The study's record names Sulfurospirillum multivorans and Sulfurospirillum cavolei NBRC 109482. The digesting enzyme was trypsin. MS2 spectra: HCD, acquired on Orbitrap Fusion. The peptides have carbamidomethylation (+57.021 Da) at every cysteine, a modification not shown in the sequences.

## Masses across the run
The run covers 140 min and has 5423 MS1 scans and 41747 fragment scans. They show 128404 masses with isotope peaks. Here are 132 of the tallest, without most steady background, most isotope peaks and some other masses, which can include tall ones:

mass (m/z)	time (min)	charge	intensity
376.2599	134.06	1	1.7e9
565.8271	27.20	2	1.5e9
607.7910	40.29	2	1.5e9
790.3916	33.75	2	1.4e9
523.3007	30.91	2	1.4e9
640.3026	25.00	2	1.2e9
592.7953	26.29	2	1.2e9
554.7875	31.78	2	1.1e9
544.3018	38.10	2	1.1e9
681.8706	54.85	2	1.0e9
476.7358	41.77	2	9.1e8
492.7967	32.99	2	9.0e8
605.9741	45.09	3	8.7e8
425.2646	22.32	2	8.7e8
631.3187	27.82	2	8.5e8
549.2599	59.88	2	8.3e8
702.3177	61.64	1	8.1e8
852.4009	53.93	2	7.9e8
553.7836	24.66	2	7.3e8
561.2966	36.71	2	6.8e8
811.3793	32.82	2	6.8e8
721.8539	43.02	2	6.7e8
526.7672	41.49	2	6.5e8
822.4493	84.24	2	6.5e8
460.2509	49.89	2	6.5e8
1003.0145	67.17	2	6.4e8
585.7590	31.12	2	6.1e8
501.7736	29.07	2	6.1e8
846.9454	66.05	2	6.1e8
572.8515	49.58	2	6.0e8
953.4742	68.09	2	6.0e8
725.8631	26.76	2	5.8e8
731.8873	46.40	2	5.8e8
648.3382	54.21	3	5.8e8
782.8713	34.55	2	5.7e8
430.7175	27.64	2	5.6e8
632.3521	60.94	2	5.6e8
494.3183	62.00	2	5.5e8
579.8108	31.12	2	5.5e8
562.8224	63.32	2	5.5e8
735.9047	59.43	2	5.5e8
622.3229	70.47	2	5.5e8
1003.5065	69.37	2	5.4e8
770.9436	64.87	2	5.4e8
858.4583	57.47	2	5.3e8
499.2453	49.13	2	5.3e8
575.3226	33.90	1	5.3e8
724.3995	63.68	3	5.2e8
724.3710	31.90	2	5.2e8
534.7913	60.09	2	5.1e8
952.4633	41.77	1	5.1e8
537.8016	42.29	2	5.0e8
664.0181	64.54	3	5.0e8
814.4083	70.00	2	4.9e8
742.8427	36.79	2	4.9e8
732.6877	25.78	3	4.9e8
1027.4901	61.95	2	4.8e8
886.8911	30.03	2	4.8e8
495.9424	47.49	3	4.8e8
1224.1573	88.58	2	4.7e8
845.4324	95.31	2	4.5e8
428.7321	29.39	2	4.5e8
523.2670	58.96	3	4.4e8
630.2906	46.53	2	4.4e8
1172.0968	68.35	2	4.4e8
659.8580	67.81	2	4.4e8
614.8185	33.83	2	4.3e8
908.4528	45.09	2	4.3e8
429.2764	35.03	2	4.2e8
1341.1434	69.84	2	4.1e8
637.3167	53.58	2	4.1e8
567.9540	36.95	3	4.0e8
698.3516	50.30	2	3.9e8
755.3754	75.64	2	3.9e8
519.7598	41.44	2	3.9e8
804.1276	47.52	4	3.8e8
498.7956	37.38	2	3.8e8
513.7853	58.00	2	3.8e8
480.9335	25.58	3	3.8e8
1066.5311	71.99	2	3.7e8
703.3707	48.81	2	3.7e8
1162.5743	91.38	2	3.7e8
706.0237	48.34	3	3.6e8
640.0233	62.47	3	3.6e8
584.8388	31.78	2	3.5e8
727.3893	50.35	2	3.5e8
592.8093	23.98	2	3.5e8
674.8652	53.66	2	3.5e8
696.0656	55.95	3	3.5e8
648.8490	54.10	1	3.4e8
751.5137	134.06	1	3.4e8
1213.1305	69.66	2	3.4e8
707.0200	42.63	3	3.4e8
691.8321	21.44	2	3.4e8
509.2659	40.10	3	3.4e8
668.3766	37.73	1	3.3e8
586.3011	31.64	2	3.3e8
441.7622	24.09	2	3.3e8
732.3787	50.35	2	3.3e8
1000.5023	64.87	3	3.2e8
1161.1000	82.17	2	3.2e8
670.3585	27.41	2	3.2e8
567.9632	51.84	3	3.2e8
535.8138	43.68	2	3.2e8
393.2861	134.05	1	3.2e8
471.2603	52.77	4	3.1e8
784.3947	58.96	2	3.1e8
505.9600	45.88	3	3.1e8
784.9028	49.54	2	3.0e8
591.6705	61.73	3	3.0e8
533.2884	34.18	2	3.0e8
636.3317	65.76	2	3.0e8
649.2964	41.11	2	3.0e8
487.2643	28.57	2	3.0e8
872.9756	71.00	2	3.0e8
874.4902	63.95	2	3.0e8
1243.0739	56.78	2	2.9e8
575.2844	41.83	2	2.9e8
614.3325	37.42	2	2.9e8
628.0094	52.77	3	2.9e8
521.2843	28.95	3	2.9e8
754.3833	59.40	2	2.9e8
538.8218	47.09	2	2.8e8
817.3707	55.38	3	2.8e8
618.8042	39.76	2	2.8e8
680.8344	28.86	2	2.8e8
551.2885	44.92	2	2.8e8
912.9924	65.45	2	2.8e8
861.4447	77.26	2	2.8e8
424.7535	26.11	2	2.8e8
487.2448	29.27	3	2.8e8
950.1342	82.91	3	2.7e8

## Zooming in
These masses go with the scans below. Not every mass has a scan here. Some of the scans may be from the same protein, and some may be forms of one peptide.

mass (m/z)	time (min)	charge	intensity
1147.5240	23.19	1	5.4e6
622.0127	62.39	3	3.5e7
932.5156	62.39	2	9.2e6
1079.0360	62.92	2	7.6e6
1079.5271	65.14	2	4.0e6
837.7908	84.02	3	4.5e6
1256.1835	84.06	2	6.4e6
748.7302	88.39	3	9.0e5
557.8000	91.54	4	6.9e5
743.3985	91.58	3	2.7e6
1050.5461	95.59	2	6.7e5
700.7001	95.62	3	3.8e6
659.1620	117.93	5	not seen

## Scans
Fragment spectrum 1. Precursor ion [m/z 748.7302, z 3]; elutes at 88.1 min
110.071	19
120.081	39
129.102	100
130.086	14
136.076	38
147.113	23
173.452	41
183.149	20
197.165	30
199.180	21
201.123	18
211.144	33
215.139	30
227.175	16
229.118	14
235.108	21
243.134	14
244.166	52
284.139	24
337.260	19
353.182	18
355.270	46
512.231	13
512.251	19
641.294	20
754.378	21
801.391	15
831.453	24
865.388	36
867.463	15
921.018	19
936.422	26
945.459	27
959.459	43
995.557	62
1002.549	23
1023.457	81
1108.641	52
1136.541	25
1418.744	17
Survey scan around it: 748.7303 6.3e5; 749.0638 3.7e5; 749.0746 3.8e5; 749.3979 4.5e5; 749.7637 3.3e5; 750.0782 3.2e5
Ion assignments: y1 +K = 147.113; y7 = 865.388; y8 +A = 936.422; y9 +S = 1023.457; y9²⁺ = 512.231; y10 +L = 1136.541; y16²⁺ = 945.459; b3 +KLL = 355.270; b8 = 995.557; b9 +L = 1108.641; y1-H2O = 129.102; y1-NH3 = 130.086; y2-NH3 = 201.123; y7-CH4SO = 801.391; y9-CH4SO = 959.459; b3-H2O = 337.260; int(LP-CO) = 183.149; int(LL-CO) = 199.180; int(LP) = 211.144; int(EL-CO) = 215.139; int(LL) = 227.175; int(ID) = 229.118; int(EL) = 243.134; int(PW) = 284.139; int(PWID) = 512.251; int(PWIDE) = 641.294; int(PWIDEL) = 754.378; imm(H) = 110.071; imm(F) = 120.081
Leading candidate: KLLPWIDELLSASEM(+15.99)HFAK 0.90
Protein: Fructose-bisphosphate aldolase (fba, A0AA86ALR9)

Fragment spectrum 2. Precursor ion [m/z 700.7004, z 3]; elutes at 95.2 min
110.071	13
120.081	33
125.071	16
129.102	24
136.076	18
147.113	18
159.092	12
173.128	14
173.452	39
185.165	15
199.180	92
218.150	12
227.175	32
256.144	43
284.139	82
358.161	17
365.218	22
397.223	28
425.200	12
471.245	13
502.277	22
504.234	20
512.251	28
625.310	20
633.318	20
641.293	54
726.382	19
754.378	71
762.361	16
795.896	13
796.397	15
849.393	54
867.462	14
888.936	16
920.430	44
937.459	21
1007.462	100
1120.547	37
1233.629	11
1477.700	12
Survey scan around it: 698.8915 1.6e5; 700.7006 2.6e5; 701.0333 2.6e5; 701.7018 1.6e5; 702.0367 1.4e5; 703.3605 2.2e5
Ion assignments: y1 +K = 147.113; y2 +A = 218.150; y3 +F = 365.218; y4 +H = 502.277; y5 +M = 633.318; y6 +E = 762.361; y7 +S = 849.393; y7²⁺ = 425.200; y8 +A = 920.430; y9 +S = 1007.462; y9²⁺ = 504.234; y10 +L = 1120.547; y11 +L = 1233.629; y13 +DE = 1477.700; y14²⁺ +I = 795.896; y15²⁺ +W = 888.936; y16²⁺ +P = 937.459; y16³⁺ = 625.310; b2 +LL = 227.175; b7 = 867.462; y1-H2O = 129.102; a2 = 199.180; int(PW-CO) = 256.144; int(PW) = 284.139; int(IDE) = 358.161; int(LPW) = 397.223; int(IDEL) = 471.245; int(PWID) = 512.251; int(PWIDE) = 641.293; int(PWIDEL) = 754.378; imm(H) = 110.071; imm(F) = 120.081; imm(W) = 159.092; y14²⁺ isotope = 796.397
Leading candidate: LLPWIDELLSASEMHFAK 0.99
Protein: Fructose-bisphosphate aldolase (fba, A0AA86ALR9)

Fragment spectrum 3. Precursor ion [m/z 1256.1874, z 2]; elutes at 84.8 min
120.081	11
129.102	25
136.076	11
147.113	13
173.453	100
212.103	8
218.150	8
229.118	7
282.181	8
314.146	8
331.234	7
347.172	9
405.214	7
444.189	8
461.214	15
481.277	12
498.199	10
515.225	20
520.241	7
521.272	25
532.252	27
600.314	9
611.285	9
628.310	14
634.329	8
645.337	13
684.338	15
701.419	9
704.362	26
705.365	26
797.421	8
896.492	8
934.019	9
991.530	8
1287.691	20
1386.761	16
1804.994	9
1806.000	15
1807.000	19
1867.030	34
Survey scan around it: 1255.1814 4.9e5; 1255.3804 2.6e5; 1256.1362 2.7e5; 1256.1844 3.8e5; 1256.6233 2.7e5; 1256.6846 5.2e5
Ion assignments: y1 +K = 147.113; y2 +A = 218.150; y7 = 701.419; y13 = 1287.691; y14 +V = 1386.761; y19 = 1867.030; y19²⁺ = 934.019; b3 +ANQ = 314.146; b4 +F = 461.214; b5 +A = 532.252; b6 +I = 645.337; y1-H2O = 129.102; b4-NH3 = 444.189; b5-NH3 = 515.225; b6-NH3 = 628.310; int(AIP) = 282.181; int(QFA) = 347.172; int(PAVNV) = 481.277; imm(F) = 120.081
Leading candidate: ANQFAIPAVNVVGTNSINAVLEAAK 0.90
Protein: Fructose-bisphosphate aldolase (fba, A0AA86ALR9)

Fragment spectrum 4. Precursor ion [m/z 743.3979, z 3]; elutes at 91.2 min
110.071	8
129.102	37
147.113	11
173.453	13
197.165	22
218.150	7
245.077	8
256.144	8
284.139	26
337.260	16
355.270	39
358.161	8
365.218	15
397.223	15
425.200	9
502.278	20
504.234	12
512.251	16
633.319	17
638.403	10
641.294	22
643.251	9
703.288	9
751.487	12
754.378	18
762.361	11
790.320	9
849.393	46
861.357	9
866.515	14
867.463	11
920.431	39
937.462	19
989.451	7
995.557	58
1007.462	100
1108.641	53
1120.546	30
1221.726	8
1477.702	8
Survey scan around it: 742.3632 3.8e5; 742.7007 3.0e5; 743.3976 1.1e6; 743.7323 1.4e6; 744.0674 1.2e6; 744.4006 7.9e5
Against scan 1, the neutral mass is about 16.00 Da lighter. Shared peaks include that scan's b3, b8, b9 and y1. Moved by the same mass, divided by the ion's charge: that scan's y7 to 849.393, y8 to 920.431, y9 to 1007.462, y9²⁺ to 504.234, y10 to 1120.546.
Ion assignments: y1 +K = 147.113; y2 +A = 218.150; y3 +F = 365.218; y4 +H = 502.278; y5 +M = 633.319; y6 +E = 762.361; y7 +S = 849.393; y7²⁺ = 425.200; y8 +A = 920.431; y9 +S = 1007.462; y9²⁺ = 504.234; y10 +L = 1120.546; y13 +DEL = 1477.702; y16²⁺ +PWI = 937.462; b3 +KLL = 355.270; b5 +PW = 638.403; b6 +I = 751.487; b7 +D = 866.515; b8 +E = 995.557; b9 +L = 1108.641; b10 +L = 1221.726; y1-H2O = 129.102; y9-H2O = 989.451; b3-H2O = 337.260; int(DE) = 245.077; int(PW-CO) = 256.144; int(PW) = 284.139; int(IDE) = 358.161; int(LPW) = 397.223; int(PWID) = 512.251; int(PWIDE) = 641.294; int(PWIDEL) = 754.378; imm(H) = 110.071
Leading candidate: KLLPWIDELLSASEMHFAK 0.99
Protein: Fructose-bisphosphate aldolase (fba, A0AA86ALR9)

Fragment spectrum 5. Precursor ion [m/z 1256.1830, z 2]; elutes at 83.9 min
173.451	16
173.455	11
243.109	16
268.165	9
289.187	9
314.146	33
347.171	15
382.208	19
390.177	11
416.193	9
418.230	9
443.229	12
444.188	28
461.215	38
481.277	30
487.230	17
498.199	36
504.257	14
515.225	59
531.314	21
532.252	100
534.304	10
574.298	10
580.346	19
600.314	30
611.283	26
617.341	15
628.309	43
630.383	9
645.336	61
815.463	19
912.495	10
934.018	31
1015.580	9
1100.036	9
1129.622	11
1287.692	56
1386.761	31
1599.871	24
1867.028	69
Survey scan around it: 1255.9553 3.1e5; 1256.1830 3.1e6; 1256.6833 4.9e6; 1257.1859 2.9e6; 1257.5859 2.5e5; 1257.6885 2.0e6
Same precursor as scan 3. The peaks in common include that scan's b3, b4, b5, b6, y13, y14, y19 and y19²⁺.
Ion assignments: y3 +AAK = 289.187; y4 +E = 418.230; y5 +L = 531.314; y6 +V = 630.383; y8 +NA = 815.463; y10 +SI = 1015.580; y11 +N = 1129.622; y13 +GT = 1287.692; y14 +V = 1386.761; y16 +NV = 1599.871; y19 +PAV = 1867.028; y19²⁺ = 934.018; b3 +ANQ = 314.146; b4 +F = 461.215; b5 +A = 532.252; b6 +I = 645.336; b9 +PAV = 912.495; b4-NH3 = 444.188; b5-NH3 = 515.225; b6-NH3 = 628.309; a5 = 504.257; a6 = 617.341; int(NQ) = 243.109; int(PAV) = 268.165; int(QFA) = 347.171; int(PAVN) = 382.208; int(NQF) = 390.177; int(PAVNV) = 481.277; int(PAVNVV) = 580.346
Leading candidate: ANQFAIPAVNVVGTNSINAVLEAAK 0.98
Protein: Fructose-bisphosphate aldolase (fba, A0AA86ALR9)

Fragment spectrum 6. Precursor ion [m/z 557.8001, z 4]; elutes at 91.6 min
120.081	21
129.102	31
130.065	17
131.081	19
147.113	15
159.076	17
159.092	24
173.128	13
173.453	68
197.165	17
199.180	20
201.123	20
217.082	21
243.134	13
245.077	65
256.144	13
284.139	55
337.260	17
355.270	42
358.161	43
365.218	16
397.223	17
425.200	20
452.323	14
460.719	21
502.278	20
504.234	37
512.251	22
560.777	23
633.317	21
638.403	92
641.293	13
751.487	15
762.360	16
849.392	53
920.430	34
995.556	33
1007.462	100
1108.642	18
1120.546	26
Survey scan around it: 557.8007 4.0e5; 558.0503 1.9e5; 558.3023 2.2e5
The same neutral mass as scan 4, in a different charge state and at about the same time. The peaks in common include that scan's y5, y6, y7, y7²⁺, y8, y9, y9²⁺ and y10.
Ion assignments: y1 +K = 147.113; y3 +FA = 365.218; y4 +H = 502.278; y5 +M = 633.317; y6 +E = 762.360; y7 +S = 849.392; y7²⁺ = 425.200; y8 +A = 920.430; y8²⁺ = 460.719; y9 +S = 1007.462; y9²⁺ = 504.234; y10 +L = 1120.546; y10²⁺ = 560.777; b3 +KLL = 355.270; b4 +P = 452.323; b5 +W = 638.403; b6 +I = 751.487; b8 +DE = 995.556; b9 +L = 1108.642; y1-H2O = 129.102; y2-NH3 = 201.123; b3-H2O = 337.260; int(SA-CO) = 131.081; int(SA) = 159.076; int(SE) = 217.082; int(EL) = 243.134; int(DE) = 245.077; int(PW-CO) = 256.144; int(PW) = 284.139; int(IDE) = 358.161; int(LPW) = 397.223; int(PWID) = 512.251; int(PWIDE) = 641.293; imm(F) = 120.081; imm(W) = 159.092
Leading candidate: KLLPWIDELLSASEMHFAK 0.99
Protein: Fructose-bisphosphate aldolase (fba, A0AA86ALR9)

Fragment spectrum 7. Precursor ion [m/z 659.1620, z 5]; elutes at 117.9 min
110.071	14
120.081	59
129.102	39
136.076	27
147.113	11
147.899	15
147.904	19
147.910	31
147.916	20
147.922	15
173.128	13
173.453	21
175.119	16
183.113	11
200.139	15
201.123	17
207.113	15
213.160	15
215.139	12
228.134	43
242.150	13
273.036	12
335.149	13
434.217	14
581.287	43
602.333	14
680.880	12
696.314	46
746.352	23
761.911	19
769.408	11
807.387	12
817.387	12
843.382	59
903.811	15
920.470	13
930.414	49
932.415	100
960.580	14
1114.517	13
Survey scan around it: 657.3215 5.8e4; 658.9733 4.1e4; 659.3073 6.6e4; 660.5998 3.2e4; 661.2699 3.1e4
Ion assignments: y1 +R = 175.119; y7 = 807.387; y8 +L = 920.470; y11²⁺ +AVI = 602.333; y14²⁺ +YGV = 761.911; y26³⁺ = 903.811; b3 +AGV = 228.134; a3 = 200.139; int(LGA) = 242.150; imm(H) = 110.071; imm(Y) = 136.076
Leading candidate: AGVLGAISGALHVHTLAEAYGVAVILHTDHAAR at M+1 0.60
Protein: Fructose-bisphosphate aldolase (fba, A0AA86ALR9), if the peptide is right

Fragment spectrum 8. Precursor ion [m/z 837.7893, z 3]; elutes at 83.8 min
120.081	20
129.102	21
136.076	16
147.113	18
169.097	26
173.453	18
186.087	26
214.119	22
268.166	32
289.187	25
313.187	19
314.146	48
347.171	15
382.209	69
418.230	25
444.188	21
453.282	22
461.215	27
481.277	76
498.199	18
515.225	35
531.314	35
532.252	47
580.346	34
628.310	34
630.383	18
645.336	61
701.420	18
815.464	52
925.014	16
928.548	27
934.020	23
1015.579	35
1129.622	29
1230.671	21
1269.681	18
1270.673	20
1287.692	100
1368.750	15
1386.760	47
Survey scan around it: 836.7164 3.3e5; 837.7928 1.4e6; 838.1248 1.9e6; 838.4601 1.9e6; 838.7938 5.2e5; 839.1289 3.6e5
Same neutral mass as scan 5, in a different charge state and at about the same time. Recurring here: scan 5's y5, y6, y8, y10, y11, y13, y14 and y19²⁺.
Ion assignments: y1 +K = 147.113; y3 +AA = 289.187; y4 +E = 418.230; y5 +L = 531.314; y6 +V = 630.383; y7 +A = 701.420; y8 +N = 815.464; y9 +I = 928.548; y10 +S = 1015.579; y11 +N = 1129.622; y12 +T = 1230.671; y13 +G = 1287.692; y14 +V = 1386.760; y19²⁺ = 934.020; b2 +AN = 186.087; b3 +Q = 314.146; b4 +F = 461.215; b5 +A = 532.252; b6 +I = 645.336; y1-H2O = 129.102; y13-H2O = 1269.681; y13-NH3 = 1270.673; y14-H2O = 1368.750; y19-H2O²⁺ = 925.014; b4-NH3 = 444.188; b5-NH3 = 515.225; b6-NH3 = 628.310; int(PA) = 169.097; int(VN) = 214.119; int(PAV) = 268.166; int(VNV) = 313.187; int(QFA) = 347.171; int(PAVN) = 382.209; int(PAVNV) = 481.277; int(PAVNVV) = 580.346; imm(F) = 120.081
Leading candidate: ANQFAIPAVNVVGTNSINAVLEAAK 0.99
Protein: Fructose-bisphosphate aldolase (fba, A0AA86ALR9)

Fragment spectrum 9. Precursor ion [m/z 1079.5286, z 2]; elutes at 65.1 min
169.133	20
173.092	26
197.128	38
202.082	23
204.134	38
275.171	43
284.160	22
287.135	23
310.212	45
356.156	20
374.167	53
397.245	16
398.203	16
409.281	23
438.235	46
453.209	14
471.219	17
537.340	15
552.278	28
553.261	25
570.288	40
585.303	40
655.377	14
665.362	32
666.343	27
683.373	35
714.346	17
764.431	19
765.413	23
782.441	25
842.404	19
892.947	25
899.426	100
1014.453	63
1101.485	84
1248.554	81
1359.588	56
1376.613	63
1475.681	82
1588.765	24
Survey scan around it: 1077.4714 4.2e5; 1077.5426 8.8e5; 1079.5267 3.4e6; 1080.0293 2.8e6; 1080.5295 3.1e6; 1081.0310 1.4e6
Ion assignments: y2 +GK = 204.134; y3 +A = 275.171; y4 +Y = 438.235; y5 +F = 585.303; y6 +E = 714.346; y8 +GA = 842.404; y9 +G = 899.426; y10 +N(+0.98) = 1014.453; y11 +S = 1101.485; y12 +F = 1248.554; y13 +Q = 1376.613; y14 +V = 1475.681; y15 +I = 1588.765; y17²⁺ +PV = 892.947; b2 +TA = 173.092; b3 +N = 287.135; b4 +S = 374.167; b5 +P = 471.219; b6 +V = 570.288; b7 +I = 683.373; b8 +V = 782.441; y13-NH3 = 1359.588; b4-H2O = 356.156; b5-H2O = 453.209; b6-H2O = 552.278; b6-NH3 = 553.261; b7-H2O = 665.362; b7-NH3 = 666.343; b8-H2O = 764.431; b8-NH3 = 765.413; a7 = 655.377; int(PV-CO) = 169.133; int(PV) = 197.128; int(NS) = 202.082; int(SPV) = 284.160; int(PVI) = 310.212; int(SPVI) = 397.245; int(NSPV) = 398.203; int(PVIV) = 409.281; int(PVIVQ) = 537.340
Leading candidate: TANSPVIVQFSN(+0.98)GGAEFYAGK 0.99
Protein: Fructose-bisphosphate aldolase (fba, A0AA86ALR9)

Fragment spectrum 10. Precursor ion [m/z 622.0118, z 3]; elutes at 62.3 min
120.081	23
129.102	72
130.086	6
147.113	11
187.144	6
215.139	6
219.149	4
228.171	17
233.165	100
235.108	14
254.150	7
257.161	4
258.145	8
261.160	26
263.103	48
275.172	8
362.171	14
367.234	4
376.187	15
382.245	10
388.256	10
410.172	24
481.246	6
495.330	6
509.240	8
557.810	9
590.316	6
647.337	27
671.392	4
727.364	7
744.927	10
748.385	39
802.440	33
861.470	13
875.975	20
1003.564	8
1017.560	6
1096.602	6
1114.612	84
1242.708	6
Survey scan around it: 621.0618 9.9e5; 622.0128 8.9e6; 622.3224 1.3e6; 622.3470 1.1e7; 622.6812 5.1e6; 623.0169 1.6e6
Ion assignments: y1 +K = 147.113; y2 +Q = 275.172; y3 +L = 388.256; y5 +SD = 590.316; y6 +G = 647.337; y7 +T = 748.385; y8 +I = 861.470; y10 +GV = 1017.560; y11 +P = 1114.612; y11²⁺ = 557.810; y12 +K = 1242.708; y13²⁺ +V = 671.392; y14²⁺ +F = 744.927; y15²⁺ +D = 802.440; y16²⁺ +F = 875.975; b2 +IF = 261.160; b3 +D = 376.187; b9 = 1003.564; y1-H2O = 129.102; y1-NH3 = 130.086; y2-H2O = 257.161; y2-NH3 = 258.145; y11-H2O = 1096.602; a2 = 233.165; int(IT-CO) = 187.144; int(IT) = 215.139; int(VK) = 228.171; int(FD-CO) = 235.108; int(PGV) = 254.150; int(FD) = 263.103; int(DFV) = 362.171; int(PGVI) = 367.234; int(VKPG) = 382.245; int(FDF) = 410.172; int(FDFV) = 509.240; imm(F) = 120.081
Leading candidate: IFDFVKPGVITGSDLQK 0.99
Protein: Fructose-bisphosphate aldolase (fba, A0AA86ALR9)

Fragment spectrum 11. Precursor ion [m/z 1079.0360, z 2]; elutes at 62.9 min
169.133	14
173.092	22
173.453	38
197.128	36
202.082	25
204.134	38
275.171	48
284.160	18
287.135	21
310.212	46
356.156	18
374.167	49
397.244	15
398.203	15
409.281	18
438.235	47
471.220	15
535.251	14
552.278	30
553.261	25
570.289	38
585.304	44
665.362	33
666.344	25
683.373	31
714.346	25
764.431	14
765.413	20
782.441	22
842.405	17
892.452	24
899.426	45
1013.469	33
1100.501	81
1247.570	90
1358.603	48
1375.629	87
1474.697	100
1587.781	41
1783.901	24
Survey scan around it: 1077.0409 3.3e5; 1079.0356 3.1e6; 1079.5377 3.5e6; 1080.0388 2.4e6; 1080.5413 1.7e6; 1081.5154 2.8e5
Compared with scan 9, the neutral mass is about 0.99 Da lighter. The peaks in common include scan 9's b8, y2, y3, y4, y5, y6, y8 and y9. Shifted by that mass: that scan's y10 to 1013.469, y11 to 1100.501, y12 to 1247.570, y13 to 1375.629, y14 to 1474.697.
Ion assignments: y2 +GK = 204.134; y3 +A = 275.171; y4 +Y = 438.235; y5 +F = 585.304; y6 +E = 714.346; y8 +GA = 842.405; y9 +G = 899.426; y10 +N = 1013.469; y11 +S = 1100.501; y12 +F = 1247.570; y13 +Q = 1375.629; y14 +V = 1474.697; y15 +I = 1587.781; y17 +PV = 1783.901; y17²⁺ = 892.452; b2 +TA = 173.092; b3 +N = 287.135; b4 +S = 374.167; b5 +P = 471.220; b6 +V = 570.289; b7 +I = 683.373; b8 +V = 782.441; y13-NH3 = 1358.603; b4-H2O = 356.156; b6-H2O = 552.278; b6-NH3 = 553.261; b7-H2O = 665.362; b7-NH3 = 666.344; b8-H2O = 764.431; b8-NH3 = 765.413; int(PV-CO) = 169.133; int(PV) = 197.128; int(NS) = 202.082; int(SPV) = 284.160; int(PVI) = 310.212; int(SPVI) = 397.244; int(NSPV) = 398.203; int(PVIV) = 409.281
Leading candidate: TANSPVIVQFSNGGAEFYAGK 0.99
Protein: Fructose-bisphosphate aldolase (fba, A0AA86ALR9)

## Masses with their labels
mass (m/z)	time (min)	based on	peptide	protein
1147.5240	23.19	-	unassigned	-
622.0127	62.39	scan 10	IFDFVKPGVITGSDLQK	fba
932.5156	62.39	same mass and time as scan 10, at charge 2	IFDFVKPGVITGSDLQK	fba
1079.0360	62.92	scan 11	TANSPVIVQFSNGGAEFYAGK	fba
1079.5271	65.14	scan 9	TANSPVIVQFSN(+0.98)GGAEFYAGK	fba
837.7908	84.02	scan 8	ANQFAIPAVNVVGTNSINAVLEAAK	fba
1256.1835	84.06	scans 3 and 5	ANQFAIPAVNVVGTNSINAVLEAAK	fba
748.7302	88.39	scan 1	KLLPWIDELLSASEM(+15.99)HFAK	fba
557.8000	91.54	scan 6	KLLPWIDELLSASEMHFAK	fba
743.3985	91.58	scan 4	KLLPWIDELLSASEMHFAK	fba
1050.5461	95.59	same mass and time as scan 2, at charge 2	LLPWIDELLSASEMHFAK	fba
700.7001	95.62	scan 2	LLPWIDELLSASEMHFAK	fba
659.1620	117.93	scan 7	AGVLGAISGALHVHTLAEAYGVAVILHTDHAAR at M+1 (uncertain)	fba, if the peptide is right

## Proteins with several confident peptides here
- Scans 1, 2, 3, 4, 5, 6, 8, 9, 10 and 11: 5 peptides of Fructose-bisphosphate aldolase (fba, A0AA86ALR9). These scans cover residues 6-22, 29-74 and 114-132 of its 358 residues. Scan 7 may belong here too.